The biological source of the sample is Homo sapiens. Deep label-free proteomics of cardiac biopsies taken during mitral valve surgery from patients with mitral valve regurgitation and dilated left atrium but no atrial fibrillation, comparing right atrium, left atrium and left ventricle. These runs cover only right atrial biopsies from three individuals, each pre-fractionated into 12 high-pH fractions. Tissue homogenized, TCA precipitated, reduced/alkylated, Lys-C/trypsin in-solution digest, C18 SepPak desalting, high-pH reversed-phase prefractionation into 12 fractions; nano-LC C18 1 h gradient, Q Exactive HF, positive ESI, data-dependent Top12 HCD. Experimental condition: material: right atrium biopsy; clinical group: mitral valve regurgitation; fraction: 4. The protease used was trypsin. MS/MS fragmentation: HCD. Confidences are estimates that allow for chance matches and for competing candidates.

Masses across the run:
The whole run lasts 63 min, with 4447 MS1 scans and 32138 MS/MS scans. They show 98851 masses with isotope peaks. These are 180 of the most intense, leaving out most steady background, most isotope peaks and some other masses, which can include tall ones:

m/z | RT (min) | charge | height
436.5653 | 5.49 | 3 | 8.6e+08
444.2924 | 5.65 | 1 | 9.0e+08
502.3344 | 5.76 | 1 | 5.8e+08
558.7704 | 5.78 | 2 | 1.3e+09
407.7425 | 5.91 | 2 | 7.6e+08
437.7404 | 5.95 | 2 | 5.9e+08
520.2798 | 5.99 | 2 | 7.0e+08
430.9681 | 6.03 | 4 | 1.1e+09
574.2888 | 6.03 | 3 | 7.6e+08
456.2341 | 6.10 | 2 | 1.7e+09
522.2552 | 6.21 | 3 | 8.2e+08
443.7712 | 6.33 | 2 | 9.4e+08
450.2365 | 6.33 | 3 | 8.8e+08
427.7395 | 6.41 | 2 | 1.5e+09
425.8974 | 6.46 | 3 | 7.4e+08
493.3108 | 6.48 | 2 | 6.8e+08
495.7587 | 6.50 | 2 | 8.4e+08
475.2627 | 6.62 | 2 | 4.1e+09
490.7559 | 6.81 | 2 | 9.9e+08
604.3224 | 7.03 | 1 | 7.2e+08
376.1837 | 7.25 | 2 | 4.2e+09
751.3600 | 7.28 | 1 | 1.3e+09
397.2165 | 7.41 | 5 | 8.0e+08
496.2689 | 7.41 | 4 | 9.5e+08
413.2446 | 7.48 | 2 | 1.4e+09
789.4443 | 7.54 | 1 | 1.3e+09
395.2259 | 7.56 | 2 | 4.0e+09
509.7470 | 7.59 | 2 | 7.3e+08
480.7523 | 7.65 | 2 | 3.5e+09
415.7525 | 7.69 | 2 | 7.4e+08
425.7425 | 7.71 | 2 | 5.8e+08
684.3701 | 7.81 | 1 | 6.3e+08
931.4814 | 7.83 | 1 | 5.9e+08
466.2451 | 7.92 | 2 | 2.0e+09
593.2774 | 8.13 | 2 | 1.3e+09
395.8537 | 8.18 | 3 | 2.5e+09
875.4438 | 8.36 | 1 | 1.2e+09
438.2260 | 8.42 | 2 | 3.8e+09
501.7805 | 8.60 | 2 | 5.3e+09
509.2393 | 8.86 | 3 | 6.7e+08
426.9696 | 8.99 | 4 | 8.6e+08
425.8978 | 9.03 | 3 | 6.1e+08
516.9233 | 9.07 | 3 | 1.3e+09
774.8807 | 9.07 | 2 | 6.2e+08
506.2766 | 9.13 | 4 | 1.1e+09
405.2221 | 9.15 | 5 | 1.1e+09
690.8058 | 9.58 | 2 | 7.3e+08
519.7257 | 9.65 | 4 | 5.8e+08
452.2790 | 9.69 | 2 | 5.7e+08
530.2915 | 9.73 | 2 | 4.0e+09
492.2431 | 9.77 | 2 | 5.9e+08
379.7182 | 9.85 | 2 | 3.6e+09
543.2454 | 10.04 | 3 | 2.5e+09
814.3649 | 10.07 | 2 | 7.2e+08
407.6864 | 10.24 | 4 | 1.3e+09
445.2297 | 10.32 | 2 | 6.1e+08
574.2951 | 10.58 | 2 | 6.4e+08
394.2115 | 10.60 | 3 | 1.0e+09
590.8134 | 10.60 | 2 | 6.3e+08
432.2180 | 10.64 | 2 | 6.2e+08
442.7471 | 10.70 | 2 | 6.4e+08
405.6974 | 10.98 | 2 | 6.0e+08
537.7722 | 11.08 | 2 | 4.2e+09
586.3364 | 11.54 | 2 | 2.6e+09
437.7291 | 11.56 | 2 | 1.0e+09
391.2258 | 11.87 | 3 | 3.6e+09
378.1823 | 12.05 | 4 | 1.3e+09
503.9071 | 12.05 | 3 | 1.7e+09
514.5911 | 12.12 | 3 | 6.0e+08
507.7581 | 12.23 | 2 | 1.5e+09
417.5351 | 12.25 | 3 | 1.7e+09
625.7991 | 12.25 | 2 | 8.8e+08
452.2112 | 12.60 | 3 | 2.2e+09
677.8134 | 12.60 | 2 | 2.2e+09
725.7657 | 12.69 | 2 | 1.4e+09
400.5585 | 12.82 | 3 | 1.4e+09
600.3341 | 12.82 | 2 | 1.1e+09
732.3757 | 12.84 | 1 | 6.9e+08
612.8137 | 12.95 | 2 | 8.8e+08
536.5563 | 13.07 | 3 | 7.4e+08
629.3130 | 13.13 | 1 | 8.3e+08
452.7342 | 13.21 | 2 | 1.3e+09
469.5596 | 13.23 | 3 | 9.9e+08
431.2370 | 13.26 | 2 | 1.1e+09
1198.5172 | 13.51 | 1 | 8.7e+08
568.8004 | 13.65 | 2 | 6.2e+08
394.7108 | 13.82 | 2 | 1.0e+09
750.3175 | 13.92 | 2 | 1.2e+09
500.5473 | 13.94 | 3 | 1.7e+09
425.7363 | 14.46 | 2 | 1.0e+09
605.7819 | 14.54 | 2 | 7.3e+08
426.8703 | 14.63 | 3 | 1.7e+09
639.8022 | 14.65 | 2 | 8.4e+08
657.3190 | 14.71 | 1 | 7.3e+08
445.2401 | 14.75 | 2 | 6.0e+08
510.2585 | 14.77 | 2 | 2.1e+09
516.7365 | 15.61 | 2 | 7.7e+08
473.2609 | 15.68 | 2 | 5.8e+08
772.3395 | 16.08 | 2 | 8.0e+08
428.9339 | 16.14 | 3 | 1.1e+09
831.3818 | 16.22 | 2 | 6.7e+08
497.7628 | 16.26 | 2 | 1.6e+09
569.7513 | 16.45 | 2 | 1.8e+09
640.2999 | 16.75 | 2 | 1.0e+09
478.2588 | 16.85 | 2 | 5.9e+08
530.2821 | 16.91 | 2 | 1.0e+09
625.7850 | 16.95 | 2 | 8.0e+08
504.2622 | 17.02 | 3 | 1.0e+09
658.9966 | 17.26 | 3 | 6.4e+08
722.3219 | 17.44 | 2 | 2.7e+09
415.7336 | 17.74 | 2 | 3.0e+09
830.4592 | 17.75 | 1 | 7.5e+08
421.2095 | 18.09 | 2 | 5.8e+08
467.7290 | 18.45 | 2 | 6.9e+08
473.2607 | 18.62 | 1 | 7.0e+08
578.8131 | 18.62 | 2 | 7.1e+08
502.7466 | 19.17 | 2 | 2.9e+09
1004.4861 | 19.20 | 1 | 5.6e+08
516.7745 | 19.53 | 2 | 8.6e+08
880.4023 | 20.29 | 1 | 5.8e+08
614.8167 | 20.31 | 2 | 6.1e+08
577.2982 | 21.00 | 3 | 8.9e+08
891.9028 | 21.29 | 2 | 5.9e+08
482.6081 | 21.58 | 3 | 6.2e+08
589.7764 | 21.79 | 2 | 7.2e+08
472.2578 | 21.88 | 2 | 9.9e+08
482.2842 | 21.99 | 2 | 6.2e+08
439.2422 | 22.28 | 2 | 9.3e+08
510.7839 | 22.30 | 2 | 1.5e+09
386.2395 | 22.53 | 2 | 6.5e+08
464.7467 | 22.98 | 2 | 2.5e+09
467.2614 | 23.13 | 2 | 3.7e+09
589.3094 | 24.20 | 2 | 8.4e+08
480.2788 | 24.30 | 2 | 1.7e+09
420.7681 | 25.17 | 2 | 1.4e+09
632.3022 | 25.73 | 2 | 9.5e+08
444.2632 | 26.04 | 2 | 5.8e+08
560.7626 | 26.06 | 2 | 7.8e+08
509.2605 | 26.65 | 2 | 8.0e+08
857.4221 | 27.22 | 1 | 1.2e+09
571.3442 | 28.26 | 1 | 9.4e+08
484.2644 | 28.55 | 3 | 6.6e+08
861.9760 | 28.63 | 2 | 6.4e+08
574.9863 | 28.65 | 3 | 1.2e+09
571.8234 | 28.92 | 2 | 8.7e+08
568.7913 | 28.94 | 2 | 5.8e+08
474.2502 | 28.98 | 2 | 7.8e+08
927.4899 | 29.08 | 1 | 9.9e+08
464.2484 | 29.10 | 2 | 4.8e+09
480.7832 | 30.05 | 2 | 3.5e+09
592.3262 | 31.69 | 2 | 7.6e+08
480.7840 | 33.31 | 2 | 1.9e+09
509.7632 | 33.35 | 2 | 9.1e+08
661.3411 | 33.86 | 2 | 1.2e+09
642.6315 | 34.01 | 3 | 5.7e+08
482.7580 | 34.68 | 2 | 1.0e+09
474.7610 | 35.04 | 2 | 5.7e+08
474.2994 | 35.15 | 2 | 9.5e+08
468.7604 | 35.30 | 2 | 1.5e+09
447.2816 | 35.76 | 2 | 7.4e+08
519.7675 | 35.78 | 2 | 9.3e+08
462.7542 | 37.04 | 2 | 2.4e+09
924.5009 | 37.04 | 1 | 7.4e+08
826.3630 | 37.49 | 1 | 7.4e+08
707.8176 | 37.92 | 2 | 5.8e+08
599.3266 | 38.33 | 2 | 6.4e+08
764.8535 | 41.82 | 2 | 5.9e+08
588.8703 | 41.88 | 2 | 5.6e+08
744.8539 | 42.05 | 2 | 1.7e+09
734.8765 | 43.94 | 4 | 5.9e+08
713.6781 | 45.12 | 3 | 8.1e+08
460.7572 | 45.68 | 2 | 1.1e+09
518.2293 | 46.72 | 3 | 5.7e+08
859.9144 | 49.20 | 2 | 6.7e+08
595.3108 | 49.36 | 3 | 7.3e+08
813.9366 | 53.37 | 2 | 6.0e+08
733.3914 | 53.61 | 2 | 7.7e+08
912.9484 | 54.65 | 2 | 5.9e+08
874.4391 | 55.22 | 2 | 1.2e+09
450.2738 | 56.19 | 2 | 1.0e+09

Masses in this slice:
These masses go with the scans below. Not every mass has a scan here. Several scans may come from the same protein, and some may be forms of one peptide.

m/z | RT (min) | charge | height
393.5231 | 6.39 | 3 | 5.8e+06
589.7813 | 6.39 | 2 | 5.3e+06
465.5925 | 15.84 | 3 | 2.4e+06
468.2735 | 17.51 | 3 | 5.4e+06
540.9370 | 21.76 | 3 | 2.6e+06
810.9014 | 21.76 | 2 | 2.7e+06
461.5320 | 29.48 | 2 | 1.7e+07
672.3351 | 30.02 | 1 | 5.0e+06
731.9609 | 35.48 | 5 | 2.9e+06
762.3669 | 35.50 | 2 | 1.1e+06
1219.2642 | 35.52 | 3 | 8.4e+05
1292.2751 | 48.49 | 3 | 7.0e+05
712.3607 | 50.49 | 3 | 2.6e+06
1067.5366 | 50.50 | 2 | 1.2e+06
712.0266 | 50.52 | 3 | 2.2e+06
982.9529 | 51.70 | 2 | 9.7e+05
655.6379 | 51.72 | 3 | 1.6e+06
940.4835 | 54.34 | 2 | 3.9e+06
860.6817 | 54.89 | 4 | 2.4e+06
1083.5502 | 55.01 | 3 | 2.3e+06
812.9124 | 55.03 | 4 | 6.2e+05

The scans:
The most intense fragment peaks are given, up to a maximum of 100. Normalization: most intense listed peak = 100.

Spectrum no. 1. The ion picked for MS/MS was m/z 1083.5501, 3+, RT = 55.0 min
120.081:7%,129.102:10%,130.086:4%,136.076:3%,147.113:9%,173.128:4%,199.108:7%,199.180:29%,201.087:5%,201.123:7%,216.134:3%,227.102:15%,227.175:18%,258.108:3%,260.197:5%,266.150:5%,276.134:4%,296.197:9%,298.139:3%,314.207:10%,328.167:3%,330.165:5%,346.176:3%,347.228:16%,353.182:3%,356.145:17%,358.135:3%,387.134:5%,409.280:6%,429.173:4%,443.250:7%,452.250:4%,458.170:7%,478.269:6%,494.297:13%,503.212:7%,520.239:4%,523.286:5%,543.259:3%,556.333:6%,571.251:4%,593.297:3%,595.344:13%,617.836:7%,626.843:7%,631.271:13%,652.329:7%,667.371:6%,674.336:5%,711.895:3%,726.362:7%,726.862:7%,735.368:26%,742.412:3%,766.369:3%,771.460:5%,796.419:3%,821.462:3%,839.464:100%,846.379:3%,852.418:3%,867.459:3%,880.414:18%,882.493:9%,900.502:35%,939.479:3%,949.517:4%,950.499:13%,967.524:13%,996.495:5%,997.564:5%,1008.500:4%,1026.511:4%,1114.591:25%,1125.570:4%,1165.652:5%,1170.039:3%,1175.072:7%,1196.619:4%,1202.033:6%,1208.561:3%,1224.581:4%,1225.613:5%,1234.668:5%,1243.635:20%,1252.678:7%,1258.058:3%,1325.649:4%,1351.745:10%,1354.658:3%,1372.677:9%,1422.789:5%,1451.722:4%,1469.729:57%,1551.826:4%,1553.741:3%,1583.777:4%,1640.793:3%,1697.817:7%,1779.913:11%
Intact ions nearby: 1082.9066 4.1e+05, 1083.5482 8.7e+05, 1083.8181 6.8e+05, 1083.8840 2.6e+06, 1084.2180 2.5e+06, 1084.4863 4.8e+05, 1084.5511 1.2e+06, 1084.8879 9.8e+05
Fragment ions:
147.11  y1
260.20  y2
347.23  y3
494.30  y4
595.34  y5
742.41  y6
839.46  y7
967.52  y8
1114.59  y9
1243.64  y10
1372.68  y11
1469.73  y12
735.37  y12²⁺
1583.78  y13
1640.79  y14
1697.82  y15
1175.07  y22²⁺
227.18  b2
314.21  b3
556.33  b5
771.46  b7
900.50  b8
997.56  b9
1165.65  b11
1252.68  b12
626.84  b12²⁺
1351.75  b13
1422.79  b14
711.90  b14²⁺
1551.83  b15
1779.91  b18
1451.72  b27²⁺
129.10  y1-H2O
130.09  y1-NH3
821.46  y7-H2O
949.52  y8-H2O
950.50  y8-NH3
1225.61  y10-H2O
1354.66  y11-H2O
726.36  y12-H2O²⁺
726.86  y12-NH3²⁺
296.20  b3-H2O
409.28  b4-H2O
882.49  b8-H2O
1234.67  b12-H2O
617.84  b12-H2O²⁺
667.37  b13-H2O²⁺
796.42  b16-NH3²⁺
199.18  a2
173.13  IS-CO internal
199.11  EP-CO internal
201.09  AE internal
201.12  IS internal
216.13  SK internal
227.10  EP internal
258.11  AEG internal
266.15  PPA internal
276.13  FQ internal
328.17  PFT-H2O internal
330.17  SLE internal
346.18  PFT internal
353.18  PPAS internal
356.15  PEE internal
358.14  EGGN internal
443.25  ISLE internal
452.25  KEPP internal
503.21  PEEF internal
523.29  PPASVA internal
631.27  PEEFQ internal
120.08  immonium F
Call: IISLESKEPPASVAEGGNPEEFQPFTFSLK
Conf.: 99%
Other contenders: none
Source protein: Cardiomyopathy-associated protein 5 (CMYA5, Q8N3K9)

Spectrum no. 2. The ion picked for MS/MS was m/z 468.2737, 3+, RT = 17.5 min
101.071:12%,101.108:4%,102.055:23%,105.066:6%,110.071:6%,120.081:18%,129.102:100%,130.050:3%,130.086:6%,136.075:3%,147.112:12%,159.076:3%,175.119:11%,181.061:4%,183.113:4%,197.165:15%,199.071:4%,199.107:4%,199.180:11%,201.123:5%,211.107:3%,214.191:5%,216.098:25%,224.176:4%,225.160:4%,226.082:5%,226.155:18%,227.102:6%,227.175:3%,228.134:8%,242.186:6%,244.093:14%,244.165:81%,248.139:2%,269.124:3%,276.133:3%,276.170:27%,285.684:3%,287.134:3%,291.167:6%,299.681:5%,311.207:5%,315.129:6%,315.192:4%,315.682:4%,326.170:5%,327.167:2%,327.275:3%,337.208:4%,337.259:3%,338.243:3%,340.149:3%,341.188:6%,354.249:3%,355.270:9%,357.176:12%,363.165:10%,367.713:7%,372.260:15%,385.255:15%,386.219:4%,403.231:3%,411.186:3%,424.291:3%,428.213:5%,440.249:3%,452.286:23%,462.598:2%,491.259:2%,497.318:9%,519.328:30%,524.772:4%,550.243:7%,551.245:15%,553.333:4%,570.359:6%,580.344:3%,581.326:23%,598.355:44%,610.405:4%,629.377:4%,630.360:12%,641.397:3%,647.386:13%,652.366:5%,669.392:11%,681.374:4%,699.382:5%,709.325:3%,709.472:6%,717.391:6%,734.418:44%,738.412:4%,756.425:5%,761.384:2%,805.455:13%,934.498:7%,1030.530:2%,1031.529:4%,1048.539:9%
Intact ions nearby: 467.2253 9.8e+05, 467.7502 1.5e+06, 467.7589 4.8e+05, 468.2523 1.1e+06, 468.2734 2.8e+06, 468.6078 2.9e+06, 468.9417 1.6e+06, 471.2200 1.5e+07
Fragment ions:
147.11  y1
244.17  y2
372.26  y3
519.33  y4
647.39  y5
734.42  y6
367.71  y6²⁺
805.46  y7
403.23  y7²⁺
934.50  y8
1048.54  y9
524.77  y9²⁺
242.19  b2
355.27  b3
598.36  b5
299.68  b5²⁺
669.39  b6
756.43  b7
129.10  y1-H2O
130.09  y1-NH3
354.25  y3-H2O
630.36  y5-NH3
315.68  y5-NH3²⁺
717.39  y6-NH3
1030.53  y9-H2O
224.18  b2-H2O
225.16  b2-NH3
337.26  b3-H2O
338.24  b3-NH3
452.29  b4-NH3
226.16  b4-H2O²⁺
580.34  b5-H2O
291.17  b5-NH3²⁺
652.37  b6-NH3
738.41  b7-H2O
101.11  a1
214.19  a2
327.28  a3
570.36  a5
641.40  a6
462.60  prec-NH3³⁺
159.08  AS internal
199.18  II-CO internal
216.10  SQ internal
226.08  NE-H2O internal
227.18  II internal
228.13  IN internal
244.09  NE internal
248.14  QF-CO internal
269.12  ASQ-H2O internal
276.13  QF internal
276.17  FK internal
287.13  ASQ internal
315.13  NEA internal
357.18  INE internal
363.17  SQF internal
428.21  INEA internal
491.26  SQFK internal
101.07  immonium Q
102.06  immonium E
120.08  immonium F
Call: KIINEASQFKPK
Conf.: 99%
Other contenders: none
Source protein: Cardiomyopathy-associated protein 5 (CMYA5, Q8N3K9)

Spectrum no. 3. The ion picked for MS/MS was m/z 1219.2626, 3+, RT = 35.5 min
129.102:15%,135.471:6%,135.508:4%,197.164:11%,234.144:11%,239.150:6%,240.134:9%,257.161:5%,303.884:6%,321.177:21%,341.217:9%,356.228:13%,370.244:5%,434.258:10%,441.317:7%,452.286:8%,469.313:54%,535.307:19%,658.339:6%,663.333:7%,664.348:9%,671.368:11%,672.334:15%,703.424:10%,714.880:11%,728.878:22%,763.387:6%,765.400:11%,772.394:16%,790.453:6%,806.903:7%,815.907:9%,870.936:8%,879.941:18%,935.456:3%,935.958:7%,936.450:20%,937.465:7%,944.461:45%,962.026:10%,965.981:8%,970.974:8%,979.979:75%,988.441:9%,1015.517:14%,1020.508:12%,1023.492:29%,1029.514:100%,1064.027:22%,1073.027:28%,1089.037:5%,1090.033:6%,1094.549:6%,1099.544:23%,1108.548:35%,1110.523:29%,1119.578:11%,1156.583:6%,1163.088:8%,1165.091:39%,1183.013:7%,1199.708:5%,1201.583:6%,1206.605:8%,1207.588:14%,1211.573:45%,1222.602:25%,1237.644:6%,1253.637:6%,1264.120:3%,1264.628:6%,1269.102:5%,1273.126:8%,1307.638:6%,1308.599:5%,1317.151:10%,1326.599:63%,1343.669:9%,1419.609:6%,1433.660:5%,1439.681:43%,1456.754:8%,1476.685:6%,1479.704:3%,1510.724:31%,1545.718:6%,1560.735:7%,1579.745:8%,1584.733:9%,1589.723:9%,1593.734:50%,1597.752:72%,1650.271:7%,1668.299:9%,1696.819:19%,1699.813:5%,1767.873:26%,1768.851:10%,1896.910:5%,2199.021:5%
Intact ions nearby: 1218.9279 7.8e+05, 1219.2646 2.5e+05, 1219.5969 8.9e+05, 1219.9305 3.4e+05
Fragment ions:
234.14  y2
321.18  y3
434.26  y4
535.31  y5
664.35  y6
765.40  y7
1023.49  y10
1110.52  y11
1211.57  y12
1326.60  y13
1439.68  y14
1510.72  y15
1597.75  y16
1696.82  y17
1896.91  y19
2199.02  y22
1476.69  y29²⁺
1593.73  y31²⁺
1650.27  y32²⁺
1699.81  y33²⁺
257.16  b2
356.23  b3
469.31  b4
703.42  b6
790.45  b7
1119.58  b10
1206.61  b11
1343.67  b12
672.33  b12²⁺
1456.75  b13
728.88  b13²⁺
772.39  b14²⁺
815.91  b15²⁺
879.94  b16²⁺
944.46  b17²⁺
979.98  b18²⁺
1029.51  b19²⁺
1073.03  b20²⁺
1108.55  b21²⁺
1165.09  b22²⁺
1222.60  b23²⁺
1273.13  b24²⁺
1560.74  b30²⁺
129.10  y1-H2O
1308.60  y13-H2O
1579.75  y16-H2O
1584.73  y31-H2O²⁺
239.15  b2-H2O
240.13  b2-NH3
452.29  b4-NH3
663.33  b12-H2O²⁺
763.39  b14-H2O²⁺
806.90  b15-H2O²⁺
870.94  b16-H2O²⁺
935.46  b17-H2O²⁺
970.97  b18-H2O²⁺
1020.51  b19-H2O²⁺
1064.03  b20-H2O²⁺
1099.54  b21-H2O²⁺
1156.58  b22-NH3²⁺
1264.12  b24-H2O²⁺
1307.64  b25-H2O²⁺
441.32  a4
341.22  QVL internal
935.96  b17-H2O²⁺ 13C
1264.63  b24-H2O²⁺ 13C
Call: KQVLPHSAEESHLSSQEAVSALDTSSGNTETLSSK at M+1
Conf.: 99%
Other contenders: none
Source protein: Cardiomyopathy-associated protein 5 (CMYA5, Q8N3K9)

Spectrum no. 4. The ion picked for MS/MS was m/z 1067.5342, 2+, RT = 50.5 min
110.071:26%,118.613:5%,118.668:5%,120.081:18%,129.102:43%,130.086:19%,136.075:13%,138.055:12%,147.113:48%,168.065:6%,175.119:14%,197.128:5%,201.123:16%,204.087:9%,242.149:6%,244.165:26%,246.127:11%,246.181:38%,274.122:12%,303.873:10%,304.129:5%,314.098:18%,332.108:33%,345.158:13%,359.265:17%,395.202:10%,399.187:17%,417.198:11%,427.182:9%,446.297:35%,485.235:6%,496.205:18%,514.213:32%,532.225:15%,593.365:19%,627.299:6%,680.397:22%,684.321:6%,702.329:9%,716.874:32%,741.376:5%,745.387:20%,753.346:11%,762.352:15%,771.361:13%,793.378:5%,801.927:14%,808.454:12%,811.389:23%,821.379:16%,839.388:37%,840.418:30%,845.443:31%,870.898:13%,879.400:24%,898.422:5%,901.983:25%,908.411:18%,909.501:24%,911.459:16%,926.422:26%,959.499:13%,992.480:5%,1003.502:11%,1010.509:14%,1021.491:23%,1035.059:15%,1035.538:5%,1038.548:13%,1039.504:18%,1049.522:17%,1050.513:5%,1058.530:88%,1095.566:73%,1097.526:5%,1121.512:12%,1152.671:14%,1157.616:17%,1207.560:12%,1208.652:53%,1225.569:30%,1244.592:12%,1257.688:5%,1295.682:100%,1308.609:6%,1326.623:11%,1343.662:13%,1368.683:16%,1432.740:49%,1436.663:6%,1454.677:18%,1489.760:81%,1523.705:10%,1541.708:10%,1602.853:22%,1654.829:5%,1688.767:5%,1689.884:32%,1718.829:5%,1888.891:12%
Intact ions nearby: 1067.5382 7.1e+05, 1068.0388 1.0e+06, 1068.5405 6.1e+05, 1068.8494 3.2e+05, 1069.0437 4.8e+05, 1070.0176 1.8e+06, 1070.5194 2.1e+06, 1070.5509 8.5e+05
Fragment ions:
147.11  y1
246.18  y2
359.27  y3
446.30  y4
593.37  y5
680.40  y6
808.45  y7
909.50  y8
1038.55  y9
1095.57  y10
1208.65  y11
1295.68  y12
1432.74  y13
716.87  y13²⁺
1489.76  y14
745.39  y14²⁺
1602.85  y15
801.93  y15²⁺
1689.88  y16
845.44  y16²⁺
901.98  y17²⁺
959.50  y18²⁺
332.11  b3
532.23  b5
702.33  b7
839.39  b8
926.42  b9
1039.50  b10
1225.57  b12
1326.62  b13
1454.68  b14
1541.71  b15
771.36  b15²⁺
1688.77  b16
1888.89  b18
129.10  y1-H2O
130.09  y1-NH3
314.10  b3-H2O
427.18  b4-H2O
514.21  b5-H2O
627.30  b6-H2O
684.32  b7-H2O
821.38  b8-H2O
908.41  b9-H2O
1021.49  b10-H2O
1207.56  b12-H2O
1308.61  b13-H2O
1436.66  b14-H2O
1523.71  b15-H2O
762.35  b15-H2O²⁺
879.40  b17-H2O²⁺
811.39  a8
898.42  a9
1058.53  prec-H2O²⁺
201.12  IS internal
395.20  SLGH internal
110.07  immonium H
120.08  immonium F
Call: ESDISLGHSLGETQSFSLVK
Conf.: 99%
Other contenders: none
Source protein: Cardiomyopathy-associated protein 5 (CMYA5, Q8N3K9)

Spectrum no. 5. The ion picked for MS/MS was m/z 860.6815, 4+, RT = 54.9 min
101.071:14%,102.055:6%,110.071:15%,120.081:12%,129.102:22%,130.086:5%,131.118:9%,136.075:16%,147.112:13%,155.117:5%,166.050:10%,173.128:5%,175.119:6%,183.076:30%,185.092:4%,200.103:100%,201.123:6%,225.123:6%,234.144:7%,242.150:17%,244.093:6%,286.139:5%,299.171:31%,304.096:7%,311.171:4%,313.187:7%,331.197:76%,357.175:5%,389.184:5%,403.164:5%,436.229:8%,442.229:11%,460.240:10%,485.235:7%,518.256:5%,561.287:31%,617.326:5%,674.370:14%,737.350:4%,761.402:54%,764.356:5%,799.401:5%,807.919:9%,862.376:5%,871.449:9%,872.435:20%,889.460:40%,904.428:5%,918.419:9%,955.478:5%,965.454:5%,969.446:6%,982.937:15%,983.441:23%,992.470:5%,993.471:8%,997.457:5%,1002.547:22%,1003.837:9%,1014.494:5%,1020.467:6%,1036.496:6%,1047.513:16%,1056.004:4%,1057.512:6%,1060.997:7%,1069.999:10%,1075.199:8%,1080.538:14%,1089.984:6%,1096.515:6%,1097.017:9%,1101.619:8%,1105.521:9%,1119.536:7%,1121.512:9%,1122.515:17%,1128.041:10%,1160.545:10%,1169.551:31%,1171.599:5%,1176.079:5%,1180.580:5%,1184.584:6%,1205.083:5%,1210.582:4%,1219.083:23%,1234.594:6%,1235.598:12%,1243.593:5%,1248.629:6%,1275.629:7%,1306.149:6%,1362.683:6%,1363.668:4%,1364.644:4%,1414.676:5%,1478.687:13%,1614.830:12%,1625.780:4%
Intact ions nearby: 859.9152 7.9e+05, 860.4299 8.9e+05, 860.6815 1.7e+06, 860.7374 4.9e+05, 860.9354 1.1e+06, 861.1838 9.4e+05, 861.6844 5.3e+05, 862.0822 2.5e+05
Fragment ions:
147.11  y1
234.14  y2
331.20  y3
460.24  y4
561.29  y5
674.37  y6
761.40  y7
889.46  y8
1002.55  y9
1101.62  y10
1614.83  y15
807.92  y15²⁺
955.48  y18²⁺
1128.04  y21²⁺
1184.58  y22²⁺
1248.63  y23²⁺
1306.15  y24²⁺
1362.68  y25²⁺
1003.84  y28³⁺
1047.51  y29³⁺
1080.54  y30³⁺
200.10  b2
299.17  b3
1105.52  b21²⁺
737.35  b21³⁺
1169.55  b22²⁺
1219.08  b23²⁺
1275.63  b24²⁺
129.10  y1-H2O
130.09  y1-NH3
313.19  y3-H2O
442.23  y4-H2O
871.45  y8-H2O
872.44  y8-NH3
436.23  y8-H2O²⁺
799.40  y15-NH3²⁺
1119.54  y21-NH3²⁺
1176.08  y22-NH3²⁺
183.08  b2-NH3
904.43  b17-NH3²⁺
1096.52  b21-H2O²⁺
1097.02  b21-NH3²⁺
1160.55  b22-H2O²⁺
1210.58  b23-NH3²⁺
173.13  LS-CO internal
185.09  PS internal
201.12  LS internal
242.15  LQ internal
286.14  GDI internal
304.10  MGD internal
403.16  VMGD internal
101.07  immonium Q
102.06  immonium E
110.07  immonium H
Call: AQVMGDILDKLSEETGHPNSSQVLQSITEPSK at M+1
Conf.: 99%
Other contenders: none
Source protein: Cardiomyopathy-associated protein 5 (CMYA5, Q8N3K9)

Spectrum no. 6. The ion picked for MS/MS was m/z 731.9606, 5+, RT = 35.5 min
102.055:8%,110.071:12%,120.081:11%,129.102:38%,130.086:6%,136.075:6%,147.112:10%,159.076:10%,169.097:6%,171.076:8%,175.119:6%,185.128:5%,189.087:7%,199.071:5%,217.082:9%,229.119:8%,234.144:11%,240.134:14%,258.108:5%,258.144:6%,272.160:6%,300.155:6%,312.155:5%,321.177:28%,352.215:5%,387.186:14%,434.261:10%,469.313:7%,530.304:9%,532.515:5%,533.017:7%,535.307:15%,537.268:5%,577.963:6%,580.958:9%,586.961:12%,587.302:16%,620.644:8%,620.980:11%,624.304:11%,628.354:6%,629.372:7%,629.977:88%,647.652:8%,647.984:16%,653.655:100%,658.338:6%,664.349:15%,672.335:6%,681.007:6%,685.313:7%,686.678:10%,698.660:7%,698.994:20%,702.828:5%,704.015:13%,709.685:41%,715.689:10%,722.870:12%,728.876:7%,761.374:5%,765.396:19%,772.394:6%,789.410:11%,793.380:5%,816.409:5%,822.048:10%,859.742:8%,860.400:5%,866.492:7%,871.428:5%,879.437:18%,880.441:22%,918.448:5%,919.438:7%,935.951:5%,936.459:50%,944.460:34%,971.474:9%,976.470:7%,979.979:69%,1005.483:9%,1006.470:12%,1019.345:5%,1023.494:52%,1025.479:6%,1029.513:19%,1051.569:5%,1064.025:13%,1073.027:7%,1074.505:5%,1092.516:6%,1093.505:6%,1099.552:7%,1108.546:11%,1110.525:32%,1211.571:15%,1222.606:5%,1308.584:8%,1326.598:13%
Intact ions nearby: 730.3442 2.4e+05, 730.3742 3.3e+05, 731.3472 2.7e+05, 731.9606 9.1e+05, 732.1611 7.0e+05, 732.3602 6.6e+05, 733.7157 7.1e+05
Fragment ions:
147.11  y1
234.14  y2
321.18  y3
434.26  y4
535.31  y5
664.35  y6
765.40  y7
879.44  y8
936.46  y9
1023.49  y10
1110.53  y11
1211.57  y12
1326.60  y13
469.31  b4
352.22  b6²⁺
672.34  b12²⁺
728.88  b13²⁺
772.39  b14²⁺
586.96  b16³⁺
944.46  b17²⁺
629.98  b17³⁺
979.98  b18²⁺
653.66  b18³⁺
1029.51  b19²⁺
686.68  b19³⁺
1073.03  b20²⁺
715.69  b20³⁺
1108.55  b21²⁺
1222.61  b23²⁺
1074.51  b31³⁺
129.10  y1-H2O
130.09  y1-NH3
918.45  y9-H2O
919.44  y9-NH3
1005.48  y10-H2O
1006.47  y10-NH3
1092.52  y11-H2O
1093.51  y11-NH3
1308.58  y13-H2O
240.13  b2-NH3
120.08  b2-H2O²⁺
871.43  b16-NH3²⁺
935.95  b17-NH3²⁺
971.47  b18-NH3²⁺
1064.03  b20-H2O²⁺
1099.55  b21-H2O²⁺
159.08  SA internal
171.08  TS-H2O internal
185.13  AL internal
189.09  TS internal
199.07  ES-H2O internal
217.08  ES internal
229.12  LD internal
258.11  QE internal
258.14  AVS internal
272.16  SAL internal
300.16  EAV internal
387.19  EAVS internal
102.06  immonium E
110.07  immonium H
880.44  y8 13C
Call: KQVLPHSAEESHLSSQEAVSALDTSSGNTETLSSK at M+1
Conf.: 99%
Other contenders: none
Source protein: Cardiomyopathy-associated protein 5 (CMYA5, Q8N3K9)

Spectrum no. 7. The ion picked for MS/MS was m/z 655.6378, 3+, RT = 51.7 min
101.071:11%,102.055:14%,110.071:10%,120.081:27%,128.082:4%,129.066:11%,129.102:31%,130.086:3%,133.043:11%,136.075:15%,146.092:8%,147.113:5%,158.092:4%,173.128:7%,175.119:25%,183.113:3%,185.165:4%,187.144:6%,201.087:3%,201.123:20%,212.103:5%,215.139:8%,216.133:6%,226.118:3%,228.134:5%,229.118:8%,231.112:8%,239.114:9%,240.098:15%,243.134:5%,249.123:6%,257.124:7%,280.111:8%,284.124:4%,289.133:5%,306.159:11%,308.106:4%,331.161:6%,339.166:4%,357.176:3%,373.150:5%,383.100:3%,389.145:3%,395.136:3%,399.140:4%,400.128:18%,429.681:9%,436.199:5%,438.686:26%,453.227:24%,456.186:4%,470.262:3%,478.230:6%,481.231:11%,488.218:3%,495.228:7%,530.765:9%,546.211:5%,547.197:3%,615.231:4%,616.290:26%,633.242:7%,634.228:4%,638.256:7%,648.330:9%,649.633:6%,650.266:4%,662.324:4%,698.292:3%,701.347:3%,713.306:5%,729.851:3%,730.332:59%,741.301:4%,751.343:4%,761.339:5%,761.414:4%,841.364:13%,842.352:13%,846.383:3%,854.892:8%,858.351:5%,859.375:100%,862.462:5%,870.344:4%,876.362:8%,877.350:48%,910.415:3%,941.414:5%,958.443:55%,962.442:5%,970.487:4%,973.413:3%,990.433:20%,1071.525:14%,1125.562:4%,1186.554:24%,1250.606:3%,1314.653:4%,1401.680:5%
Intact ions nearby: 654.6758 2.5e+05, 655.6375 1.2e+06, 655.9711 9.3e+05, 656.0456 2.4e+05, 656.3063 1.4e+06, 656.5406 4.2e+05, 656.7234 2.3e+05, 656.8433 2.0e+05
Fragment ions:
175.12  y1
306.16  y2
453.23  y3
616.29  y4
730.33  y5
859.38  y6
958.44  y7
1071.53  y8
1186.55  y9
1314.65  y10
1401.68  y11
701.35  y11²⁺
854.89  y13²⁺
257.12  b2
158.09  y1-NH3
289.13  y2-NH3
436.20  y3-NH3
713.31  y5-NH3
841.36  y6-H2O
842.35  y6-NH3
941.41  y7-NH3
846.38  y13-NH3²⁺
910.42  y14-NH3²⁺
239.11  b2-H2O
240.10  b2-NH3
399.14  b3-H2O
400.13  b3-NH3
546.21  b4-H2O
547.20  b4-NH3
633.24  b5-H2O
634.23  b5-NH3
761.34  b6-H2O
876.36  b7-H2O
877.35  b7-NH3
438.69  b7-H2O²⁺
990.43  b8-NH3
495.23  b8-H2O²⁺
101.07  a1
649.63  prec-H2O³⁺
201.12  DI-CO internal
216.13  SK internal
229.12  DI internal
280.11  C[Carbamidomethyl]F-CO internal
308.11  C[Carbamidomethyl]F internal
331.16  SKD internal
395.14  C[Carbamidomethyl]FS internal
478.23  FSKD internal
102.06  immonium E
120.08  immonium F
133.04  immonium C(cam)
136.08  immonium Y
Call: QQC[Carbamidomethyl]FSKDIVENYFMR
Conf.: 99%
Other contenders: none
Source protein: Transcription intermediary factor 1-beta (TRIM28, Q13263)

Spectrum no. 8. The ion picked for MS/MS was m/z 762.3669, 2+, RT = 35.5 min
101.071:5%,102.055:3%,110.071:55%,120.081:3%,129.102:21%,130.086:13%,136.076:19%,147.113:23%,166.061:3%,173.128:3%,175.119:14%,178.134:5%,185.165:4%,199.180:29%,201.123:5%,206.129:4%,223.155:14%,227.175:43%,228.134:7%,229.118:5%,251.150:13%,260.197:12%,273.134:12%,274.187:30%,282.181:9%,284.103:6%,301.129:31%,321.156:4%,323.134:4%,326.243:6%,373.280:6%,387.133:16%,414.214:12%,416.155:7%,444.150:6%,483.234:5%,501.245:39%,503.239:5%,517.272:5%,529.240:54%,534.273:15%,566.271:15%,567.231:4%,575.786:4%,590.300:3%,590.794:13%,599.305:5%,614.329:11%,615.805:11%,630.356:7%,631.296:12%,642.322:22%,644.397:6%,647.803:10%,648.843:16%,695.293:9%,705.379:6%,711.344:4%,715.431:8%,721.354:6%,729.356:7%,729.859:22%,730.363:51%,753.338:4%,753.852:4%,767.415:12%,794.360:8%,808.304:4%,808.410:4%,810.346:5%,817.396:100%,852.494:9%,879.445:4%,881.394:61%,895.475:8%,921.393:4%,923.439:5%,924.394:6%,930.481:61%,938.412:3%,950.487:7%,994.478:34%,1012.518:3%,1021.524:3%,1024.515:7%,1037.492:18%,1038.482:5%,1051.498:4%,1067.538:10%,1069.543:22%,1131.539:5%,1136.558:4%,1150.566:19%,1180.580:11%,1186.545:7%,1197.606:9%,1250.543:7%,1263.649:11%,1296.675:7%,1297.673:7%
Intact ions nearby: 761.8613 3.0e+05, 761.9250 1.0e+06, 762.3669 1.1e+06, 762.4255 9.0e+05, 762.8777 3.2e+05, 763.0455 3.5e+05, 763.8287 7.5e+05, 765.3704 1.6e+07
Fragment ions:
175.12  y1
274.19  y2
517.27  y4
630.36  y5
767.42  y6
895.48  y7
1024.52  y8
387.13  b3
1250.54  b10
323.13  b3-CH4SO
1186.55  b10-CH4SO
730.36  prec-CH4SO²⁺
753.85  prec-NH3²⁺
101.07  immonium Q
102.06  immonium E
110.07  immonium H
Call: [Gln->pyro-Glu]-QQM[Oxidation]LEQHLQDVR
Conf.: 85%
Other contenders: LDYHISVQNM[Oxidation]MR at M+1 (prob. 10%)
Source protein: Signal transducer and activator of transcription 3 (STAT3, P40763)
Another precursor seems to contribute: ILVQGC[Carbamidomethyl]HAAAELIK [z=2] - y1 147.11, b2 227.18, y2 260.20, b3 326.24, y3 373.28, y6 644.40, y7 715.43, b7 808.41, y8 852.49, b8 879.45, b9 950.49, y9 1012.52, b10 1021.52, y10 1069.54, b11 1150.57, y11 1197.61, b12 1263.65, y12 1296.68

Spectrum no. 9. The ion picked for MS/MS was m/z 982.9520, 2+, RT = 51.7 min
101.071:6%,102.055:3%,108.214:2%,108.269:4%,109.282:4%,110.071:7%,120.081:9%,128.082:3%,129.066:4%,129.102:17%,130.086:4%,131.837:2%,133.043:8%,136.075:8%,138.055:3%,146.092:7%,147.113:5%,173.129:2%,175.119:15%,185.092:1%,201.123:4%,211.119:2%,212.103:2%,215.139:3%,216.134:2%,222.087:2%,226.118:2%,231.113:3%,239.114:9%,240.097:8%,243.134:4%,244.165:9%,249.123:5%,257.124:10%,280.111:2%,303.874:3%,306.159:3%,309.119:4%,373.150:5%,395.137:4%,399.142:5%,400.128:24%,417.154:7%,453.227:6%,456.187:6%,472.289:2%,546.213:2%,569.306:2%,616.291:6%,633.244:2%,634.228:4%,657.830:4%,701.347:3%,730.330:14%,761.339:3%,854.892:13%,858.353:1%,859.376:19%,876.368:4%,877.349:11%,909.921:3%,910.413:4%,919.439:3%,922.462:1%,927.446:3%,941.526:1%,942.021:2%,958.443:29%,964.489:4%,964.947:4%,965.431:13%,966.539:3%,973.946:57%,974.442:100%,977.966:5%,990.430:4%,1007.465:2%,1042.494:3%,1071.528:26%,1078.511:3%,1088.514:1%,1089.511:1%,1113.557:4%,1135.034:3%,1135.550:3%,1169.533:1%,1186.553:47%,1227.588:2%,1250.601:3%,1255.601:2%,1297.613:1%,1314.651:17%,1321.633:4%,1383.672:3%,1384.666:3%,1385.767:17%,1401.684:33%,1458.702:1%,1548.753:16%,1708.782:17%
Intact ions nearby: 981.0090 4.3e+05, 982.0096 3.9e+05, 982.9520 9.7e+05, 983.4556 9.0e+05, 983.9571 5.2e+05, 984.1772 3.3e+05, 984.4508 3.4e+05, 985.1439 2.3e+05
Same neutral mass as scan 7, at another charge and at about the same time. Shared peaks include that scan's y6, y7, y8, y9, y10, y11, y11²⁺ and y13²⁺.
Fragment ions:
175.12  y1
306.16  y2
453.23  y3
616.29  y4
730.33  y5
859.38  y6
958.44  y7
1071.53  y8
1186.55  y9
1314.65  y10
657.83  y10²⁺
1401.68  y11
701.35  y11²⁺
1548.75  y12
1708.78  y13
854.89  y13²⁺
257.12  b2
417.15  b3
1007.47  b8
1169.53  y9-NH3
1297.61  y10-NH3
1383.67  y11-H2O
1384.67  y11-NH3
909.92  y14-H2O²⁺
910.41  y14-NH3²⁺
239.11  b2-H2O
240.10  b2-NH3
399.14  b3-H2O
400.13  b3-NH3
546.21  b4-H2O
633.24  b5-H2O
634.23  b5-NH3
761.34  b6-H2O
876.37  b7-H2O
877.35  b7-NH3
990.43  b8-NH3
1088.51  b9-H2O
1089.51  b9-NH3
101.07  a1
973.95  prec-H2O²⁺
974.44  prec-NH3²⁺
216.13  SK internal
395.14  C[Carbamidomethyl]FS internal
102.06  immonium E
120.08  immonium F
133.04  immonium C(cam)
136.08  immonium Y
Call: QQC[Carbamidomethyl]FSKDIVENYFMR
Conf.: 99%
Other contenders: none
Source protein: Transcription intermediary factor 1-beta (TRIM28, Q13263)

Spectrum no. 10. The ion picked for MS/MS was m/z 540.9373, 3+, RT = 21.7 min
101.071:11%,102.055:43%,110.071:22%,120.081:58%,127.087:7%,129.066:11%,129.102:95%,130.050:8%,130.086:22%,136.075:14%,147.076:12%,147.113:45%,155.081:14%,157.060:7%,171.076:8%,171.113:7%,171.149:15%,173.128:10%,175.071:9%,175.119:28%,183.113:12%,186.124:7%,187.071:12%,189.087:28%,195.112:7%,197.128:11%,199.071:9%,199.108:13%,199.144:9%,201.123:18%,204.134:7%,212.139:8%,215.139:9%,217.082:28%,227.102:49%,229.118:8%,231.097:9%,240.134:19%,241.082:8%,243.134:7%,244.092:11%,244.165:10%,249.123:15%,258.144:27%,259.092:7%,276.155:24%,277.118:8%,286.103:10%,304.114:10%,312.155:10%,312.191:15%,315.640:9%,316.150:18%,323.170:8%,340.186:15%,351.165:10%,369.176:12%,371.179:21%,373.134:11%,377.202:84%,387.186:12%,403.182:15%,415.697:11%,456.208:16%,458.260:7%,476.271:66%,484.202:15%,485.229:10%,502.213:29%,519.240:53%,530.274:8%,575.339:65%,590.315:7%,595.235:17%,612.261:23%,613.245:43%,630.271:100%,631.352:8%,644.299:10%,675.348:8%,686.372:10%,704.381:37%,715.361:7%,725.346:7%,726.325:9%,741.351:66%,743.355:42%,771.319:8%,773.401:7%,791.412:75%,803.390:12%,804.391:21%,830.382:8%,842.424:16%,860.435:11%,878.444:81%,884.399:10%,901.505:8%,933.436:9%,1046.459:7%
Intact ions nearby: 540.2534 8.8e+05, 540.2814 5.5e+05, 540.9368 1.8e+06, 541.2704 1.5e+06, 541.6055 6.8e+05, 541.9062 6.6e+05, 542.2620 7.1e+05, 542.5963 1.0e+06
Fragment ions:
147.11  y1
276.16  y2
377.20  y3
476.27  y4
575.34  y5
704.38  y6
791.41  y7
878.44  y8
258.14  b2
387.19  b3
502.21  b4
630.27  b5
315.64  b5²⁺
743.36  b6
830.38  b7
415.70  b7²⁺
1046.46  b9
129.10  y1-H2O
130.09  y1-NH3
458.26  y4-H2O
686.37  y6-H2O
773.40  y7-H2O
860.44  y8-H2O
240.13  b2-H2O
369.18  b3-H2O
484.20  b4-H2O
612.26  b5-H2O
613.25  b5-NH3
725.35  b6-H2O
726.33  b6-NH3
715.36  a6
147.08  SS-CO internal
157.06  SS-H2O internal
171.15  VV-CO internal
173.13  LS-CO internal
175.07  SS internal
183.11  LS-H2O internal
189.09  SE-CO internal
199.07  SE-H2O internal
199.14  VV internal
201.12  LS internal
217.08  SE internal
229.12  EV internal
231.10  TE internal
241.08  EE-H2O internal
244.09  DQ internal
259.09  EE internal
286.10  SSE-H2O internal
304.11  SSE internal
316.15  SEV internal
373.13  EDQ internal
403.18  SSEV internal
101.07  immonium Q
102.06  immonium E
Call: KEEDQLSSEVVTEK
Conf.: 99%
Other contenders: none
Source protein: Cardiomyopathy-associated protein 5 (CMYA5, Q8N3K9)

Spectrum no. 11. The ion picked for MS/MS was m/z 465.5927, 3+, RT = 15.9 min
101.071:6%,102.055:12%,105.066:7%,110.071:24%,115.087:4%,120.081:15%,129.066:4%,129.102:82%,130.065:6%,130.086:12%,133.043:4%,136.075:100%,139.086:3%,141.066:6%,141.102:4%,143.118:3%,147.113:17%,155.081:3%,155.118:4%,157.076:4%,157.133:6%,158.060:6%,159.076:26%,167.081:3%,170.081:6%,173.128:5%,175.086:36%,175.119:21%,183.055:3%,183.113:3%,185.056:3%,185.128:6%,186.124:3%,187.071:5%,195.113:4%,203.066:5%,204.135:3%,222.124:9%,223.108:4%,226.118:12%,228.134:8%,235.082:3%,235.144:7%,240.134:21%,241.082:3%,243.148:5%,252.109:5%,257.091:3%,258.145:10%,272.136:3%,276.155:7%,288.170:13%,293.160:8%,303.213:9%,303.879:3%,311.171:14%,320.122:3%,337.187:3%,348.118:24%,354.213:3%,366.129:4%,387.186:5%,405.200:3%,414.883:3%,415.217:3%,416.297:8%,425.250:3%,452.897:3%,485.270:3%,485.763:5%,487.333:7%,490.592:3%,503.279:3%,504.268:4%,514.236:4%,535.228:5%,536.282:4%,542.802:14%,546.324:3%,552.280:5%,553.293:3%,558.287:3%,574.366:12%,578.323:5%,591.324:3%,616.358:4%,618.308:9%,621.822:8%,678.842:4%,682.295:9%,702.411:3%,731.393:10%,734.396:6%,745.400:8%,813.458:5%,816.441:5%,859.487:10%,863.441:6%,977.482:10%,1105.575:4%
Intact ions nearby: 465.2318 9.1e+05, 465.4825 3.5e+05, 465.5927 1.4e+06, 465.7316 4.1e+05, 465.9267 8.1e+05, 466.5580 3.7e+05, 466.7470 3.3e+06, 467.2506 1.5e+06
Fragment ions:
147.11  y1
276.16  y2
405.20  y3
504.27  y4
618.31  y5
731.39  y6
859.49  y7
542.80  y9²⁺
578.32  y10²⁺
240.13  b2
311.17  b3
536.28  b5
129.10  y1-H2O
130.09  y1-NH3
258.15  y2-H2O
387.19  y3-H2O
485.27  y8-H2O²⁺
485.76  y8-NH3²⁺
222.12  b2-H2O
223.11  b2-NH3
293.16  b3-H2O
354.21  PQK internal
425.25  KAPQ internal
101.07  immonium Q
102.06  immonium E
Call: [Gln->pyro-Glu]-QKAPQKLNVEEK
Conf.: 99%
Other contenders: none
Source protein: Cardiomyopathy-associated protein 5 (CMYA5, Q8N3K9)

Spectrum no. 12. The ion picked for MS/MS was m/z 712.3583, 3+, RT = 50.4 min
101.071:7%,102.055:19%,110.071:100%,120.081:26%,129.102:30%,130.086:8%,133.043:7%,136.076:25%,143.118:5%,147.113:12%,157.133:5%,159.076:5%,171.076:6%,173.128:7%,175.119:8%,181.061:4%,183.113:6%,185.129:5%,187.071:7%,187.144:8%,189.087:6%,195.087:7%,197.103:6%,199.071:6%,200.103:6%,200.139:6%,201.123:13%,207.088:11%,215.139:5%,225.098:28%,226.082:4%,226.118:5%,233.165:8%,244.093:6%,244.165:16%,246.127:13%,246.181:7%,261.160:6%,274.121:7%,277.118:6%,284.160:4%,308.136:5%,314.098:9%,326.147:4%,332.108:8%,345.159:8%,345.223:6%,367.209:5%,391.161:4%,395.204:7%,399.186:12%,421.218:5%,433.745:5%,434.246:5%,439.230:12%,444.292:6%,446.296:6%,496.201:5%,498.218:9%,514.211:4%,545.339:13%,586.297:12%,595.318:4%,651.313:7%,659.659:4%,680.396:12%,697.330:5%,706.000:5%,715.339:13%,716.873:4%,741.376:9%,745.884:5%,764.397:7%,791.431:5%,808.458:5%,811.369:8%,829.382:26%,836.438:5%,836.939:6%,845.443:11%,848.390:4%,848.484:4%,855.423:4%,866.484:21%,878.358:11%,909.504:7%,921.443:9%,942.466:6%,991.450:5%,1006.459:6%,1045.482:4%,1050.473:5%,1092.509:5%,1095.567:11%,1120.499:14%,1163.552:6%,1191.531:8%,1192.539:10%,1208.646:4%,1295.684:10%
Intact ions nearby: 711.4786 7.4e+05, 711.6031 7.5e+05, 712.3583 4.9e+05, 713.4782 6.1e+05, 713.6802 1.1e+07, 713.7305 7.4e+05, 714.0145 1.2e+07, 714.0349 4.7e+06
Fragment ions:
147.11  y1
246.18  y2
446.30  y4
680.40  y6
808.46  y7
909.50  y8
1095.57  y10
1208.65  y11
1295.68  y12
716.87  y13²⁺
845.44  y16²⁺
332.11  b3
129.10  y1-H2O
130.09  y1-NH3
215.14  y4-NH3²⁺
791.43  y7-NH3
836.44  y16-H2O²⁺
199.07  b2-H2O
314.10  b3-H2O
514.21  b5-H2O
102.06  a1
189.09  a2
395.20  SLGH internal
101.07  immonium Q
110.07  immonium H
120.08  immonium F
836.94  y16-H2O²⁺ 13C
Call: ESDISLGHSLGETQSFSLVK at M+1
Conf.: 99%
Other contenders: none
Source protein: Cardiomyopathy-associated protein 5 (CMYA5, Q8N3K9)

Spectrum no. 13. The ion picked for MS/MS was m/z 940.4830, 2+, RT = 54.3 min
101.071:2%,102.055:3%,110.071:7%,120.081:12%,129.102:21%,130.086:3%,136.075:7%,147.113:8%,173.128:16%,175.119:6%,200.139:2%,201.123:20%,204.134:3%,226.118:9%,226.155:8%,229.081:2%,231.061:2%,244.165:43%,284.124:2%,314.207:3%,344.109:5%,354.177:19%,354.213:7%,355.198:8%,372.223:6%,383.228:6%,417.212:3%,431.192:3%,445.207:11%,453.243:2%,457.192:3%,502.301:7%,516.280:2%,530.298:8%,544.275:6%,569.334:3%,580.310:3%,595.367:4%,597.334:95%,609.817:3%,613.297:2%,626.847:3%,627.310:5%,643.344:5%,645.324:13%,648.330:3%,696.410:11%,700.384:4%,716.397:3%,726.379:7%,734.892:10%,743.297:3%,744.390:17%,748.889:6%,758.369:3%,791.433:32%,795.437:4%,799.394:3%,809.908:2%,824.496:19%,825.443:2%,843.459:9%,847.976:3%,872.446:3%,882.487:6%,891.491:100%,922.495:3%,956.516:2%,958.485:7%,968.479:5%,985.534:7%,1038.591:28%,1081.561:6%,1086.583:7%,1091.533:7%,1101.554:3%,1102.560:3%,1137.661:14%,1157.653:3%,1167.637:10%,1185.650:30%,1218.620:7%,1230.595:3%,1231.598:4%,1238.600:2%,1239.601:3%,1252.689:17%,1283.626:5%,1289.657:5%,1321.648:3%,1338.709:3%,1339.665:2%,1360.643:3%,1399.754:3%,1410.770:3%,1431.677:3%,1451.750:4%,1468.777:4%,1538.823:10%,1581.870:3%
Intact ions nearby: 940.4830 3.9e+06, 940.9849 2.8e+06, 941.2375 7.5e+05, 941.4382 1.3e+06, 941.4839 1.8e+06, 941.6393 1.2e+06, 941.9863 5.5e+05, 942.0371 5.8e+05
Fragment ions:
147.11  y1
244.17  y2
372.22  y3
597.33  y5
824.50  y7
1038.59  y9
1137.66  y10
569.33  y10²⁺
1252.69  y11
626.85  y11²⁺
1399.75  y12
700.38  y12²⁺
201.12  b2
314.21  b3
743.30  b6
1283.63  b11
129.10  y1-H2O
130.09  y1-NH3
226.16  y2-H2O
354.21  y3-H2O
355.20  y3-NH3
580.31  y5-NH3
922.50  y8-NH3
1468.78  y13-H3PO4
734.89  y13-H3PO4²⁺
1581.87  y14-H3PO4
791.43  y14-H3PO4²⁺
847.98  y15-H3PO4²⁺
383.23  b4-H3PO4
530.30  b5-H3PO4
645.32  b6-H3PO4
744.39  b7-H3PO4
843.46  b8-H3PO4
958.49  b9-H3PO4
1086.58  b10-H3PO4
1185.65  b11-H3PO4
1410.77  b13-H3PO4
1538.82  b14-H3PO4
173.13  a2
891.49  prec-H3PO4²⁺
226.12  PQ internal
354.18  PQQ internal
453.24  VPQQ internal
101.07  immonium Q
120.08  immonium F
Call: SLLS[Phospho]FDVVDKVPQQPK
Conf.: 99%
Other contenders: none
Source protein: Cardiomyopathy-associated protein 5 (CMYA5, Q8N3K9)

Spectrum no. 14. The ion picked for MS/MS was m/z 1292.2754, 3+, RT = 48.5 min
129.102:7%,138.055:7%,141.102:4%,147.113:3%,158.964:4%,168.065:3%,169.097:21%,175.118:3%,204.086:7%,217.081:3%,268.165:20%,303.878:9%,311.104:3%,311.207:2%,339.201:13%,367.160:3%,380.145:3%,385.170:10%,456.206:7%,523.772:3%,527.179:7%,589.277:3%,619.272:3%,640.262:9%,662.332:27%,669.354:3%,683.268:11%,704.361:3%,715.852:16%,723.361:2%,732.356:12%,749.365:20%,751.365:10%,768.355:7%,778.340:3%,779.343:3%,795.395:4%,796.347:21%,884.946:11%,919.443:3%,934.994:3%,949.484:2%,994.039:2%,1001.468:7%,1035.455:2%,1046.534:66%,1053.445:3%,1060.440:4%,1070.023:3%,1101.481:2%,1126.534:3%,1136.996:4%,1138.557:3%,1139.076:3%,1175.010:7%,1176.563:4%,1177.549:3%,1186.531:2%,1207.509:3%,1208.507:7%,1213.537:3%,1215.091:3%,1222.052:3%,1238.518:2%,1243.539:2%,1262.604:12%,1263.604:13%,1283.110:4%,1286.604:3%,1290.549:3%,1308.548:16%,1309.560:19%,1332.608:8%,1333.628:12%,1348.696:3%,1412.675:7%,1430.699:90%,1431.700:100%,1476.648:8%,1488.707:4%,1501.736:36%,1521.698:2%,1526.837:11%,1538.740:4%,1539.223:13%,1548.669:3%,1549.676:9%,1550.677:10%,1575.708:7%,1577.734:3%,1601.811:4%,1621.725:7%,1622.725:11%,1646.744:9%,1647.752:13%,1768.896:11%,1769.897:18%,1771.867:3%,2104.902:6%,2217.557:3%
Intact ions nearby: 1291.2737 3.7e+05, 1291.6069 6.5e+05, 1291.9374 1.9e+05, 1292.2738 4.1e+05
Fragment ions:
147.11  y1
662.33  y6
749.37  y7
949.48  y9
1046.53  y10
523.77  y10²⁺
1262.60  y12
1333.63  y13
1430.70  y14
715.85  y14²⁺
1501.74  y15
751.37  y15²⁺
1768.90  y18
884.95  y18²⁺
1538.74  y30²⁺
683.27  b6
796.35  b7
1238.52  b11
1412.68  y14-H2O
619.27  b6-CH4SO
732.36  b7-CH4SO
778.34  b7-H2O
129.10  a2
768.36  a7
268.17  PAV internal
339.20  PAVA internal
380.15  SEY internal
385.17  PASE internal
527.18  SEYM[Oxidation] internal
779.34  b7-H2O 13C
1263.60  y12 13C
1431.70  y14 13C
1769.90  y18 13C
Call: GVSEYM[Oxidation]IPSEEKEDTGSFTPAVAPASEPSLSPSTTEK at M+3
Conf.: 90%
Other contenders: none
Source protein: Cardiomyopathy-associated protein 5 (CMYA5, Q8N3K9)

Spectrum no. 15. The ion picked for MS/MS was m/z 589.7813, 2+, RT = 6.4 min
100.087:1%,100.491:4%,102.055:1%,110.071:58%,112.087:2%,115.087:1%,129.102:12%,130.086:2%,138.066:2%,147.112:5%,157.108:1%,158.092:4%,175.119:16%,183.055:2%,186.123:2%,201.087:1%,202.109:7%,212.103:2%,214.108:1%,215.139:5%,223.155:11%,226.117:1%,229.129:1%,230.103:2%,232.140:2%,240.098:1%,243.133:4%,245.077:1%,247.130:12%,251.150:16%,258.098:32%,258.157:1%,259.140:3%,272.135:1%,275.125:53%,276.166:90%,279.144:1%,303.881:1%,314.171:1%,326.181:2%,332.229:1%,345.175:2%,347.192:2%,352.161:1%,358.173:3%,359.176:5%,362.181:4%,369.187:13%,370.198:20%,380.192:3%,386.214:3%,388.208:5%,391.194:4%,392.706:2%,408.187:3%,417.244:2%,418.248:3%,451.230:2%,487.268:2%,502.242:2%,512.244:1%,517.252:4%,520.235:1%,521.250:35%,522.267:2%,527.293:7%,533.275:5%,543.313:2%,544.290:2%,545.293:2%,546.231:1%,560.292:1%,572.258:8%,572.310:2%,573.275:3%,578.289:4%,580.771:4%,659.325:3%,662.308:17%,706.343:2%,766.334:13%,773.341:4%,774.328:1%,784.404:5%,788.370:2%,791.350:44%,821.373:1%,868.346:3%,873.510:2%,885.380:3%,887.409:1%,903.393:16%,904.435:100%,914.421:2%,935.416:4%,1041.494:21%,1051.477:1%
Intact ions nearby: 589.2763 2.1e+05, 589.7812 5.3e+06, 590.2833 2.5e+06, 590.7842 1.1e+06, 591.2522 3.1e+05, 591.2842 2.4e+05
Fragment ions:
175.12  y1
276.17  y2
391.19  y3
520.24  y4
662.31  y6
791.35  y7
904.44  y8
1041.49  y9
521.25  y9²⁺
275.13  b2
388.21  b3
517.25  b4
659.33  b6
788.37  b7
903.39  b8
157.11  y1-H2O
158.09  y1-NH3
258.16  y2-H2O
259.14  y2-NH3
773.34  y7-H2O
774.33  y7-NH3
887.41  y8-NH3
512.24  y9-H2O²⁺
370.20  b3-H2O
885.38  b8-H2O
247.13  a2
580.77  prec-H2O²⁺
201.09  EA internal
215.14  LE-CO internal
223.16  HL-CO internal
243.13  LE internal
245.08  ED internal
251.15  HL internal
314.17  LEA internal
362.18  HLE-H2O internal
380.19  HLE internal
451.23  HLEA internal
102.06  immonium E
110.07  immonium H
112.09  immonium R-NH3
Call: HHLEAAEDTR
Conf.: 99%
Other contenders: none
Source protein: Cardiomyopathy-associated protein 5 (CMYA5, Q8N3K9)

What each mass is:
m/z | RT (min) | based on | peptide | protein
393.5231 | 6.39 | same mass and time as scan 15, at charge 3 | HHLEAAEDTR | CMYA5
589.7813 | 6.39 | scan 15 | HHLEAAEDTR | CMYA5
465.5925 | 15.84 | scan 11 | [Gln->pyro-Glu]-QKAPQKLNVEEK | CMYA5
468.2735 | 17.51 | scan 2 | KIINEASQFKPK | CMYA5
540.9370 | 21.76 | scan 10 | KEEDQLSSEVVTEK | CMYA5
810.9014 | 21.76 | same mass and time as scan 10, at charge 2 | KEEDQLSSEVVTEK | CMYA5
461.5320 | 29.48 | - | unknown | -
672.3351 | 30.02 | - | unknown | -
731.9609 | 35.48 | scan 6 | KQVLPHSAEESHLSSQEAVSALDTSSGNTETLSSK at M+1 | CMYA5
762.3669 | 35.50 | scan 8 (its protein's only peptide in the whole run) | [Gln->pyro-Glu]-QQM[Oxidation]LEQHLQDVR | STAT3 (rests on one peptide)
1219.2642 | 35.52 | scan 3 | KQVLPHSAEESHLSSQEAVSALDTSSGNTETLSSK at M+1 | CMYA5
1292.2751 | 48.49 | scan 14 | GVSEYM[Oxidation]IPSEEKEDTGSFTPAVAPASEPSLSPSTTEK at M+3 | CMYA5
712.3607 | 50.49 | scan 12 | ESDISLGHSLGETQSFSLVK at M+1 | CMYA5
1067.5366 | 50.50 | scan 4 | ESDISLGHSLGETQSFSLVK | CMYA5
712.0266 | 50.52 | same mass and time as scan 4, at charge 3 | ESDISLGHSLGETQSFSLVK | CMYA5
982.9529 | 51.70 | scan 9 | QQC[Carbamidomethyl]FSKDIVENYFMR | TRIM28
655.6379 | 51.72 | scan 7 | QQC[Carbamidomethyl]FSKDIVENYFMR | TRIM28
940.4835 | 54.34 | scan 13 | SLLS[Phospho]FDVVDKVPQQPK | CMYA5
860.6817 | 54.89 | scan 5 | AQVMGDILDKLSEETGHPNSSQVLQSITEPSK at M+1 | CMYA5
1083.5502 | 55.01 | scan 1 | IISLESKEPPASVAEGGNPEEFQPFTFSLK | CMYA5
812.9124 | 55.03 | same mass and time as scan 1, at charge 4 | IISLESKEPPASVAEGGNPEEFQPFTFSLK | CMYA5

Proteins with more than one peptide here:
- Scans 1, 2, 3, 4, 5, 6, 10, 11, 12, 13, 14 and 15: 10 peptides of Cardiomyopathy-associated protein 5 (CMYA5, Q8N3K9). These scans cover residues 725-761, 814-825, 1720-1749, 1780-1811, 1944-1978, 2374-2389, 2571-2590, 2871-2880, 3070-3081 and 3486-3499 of its 4069 residues.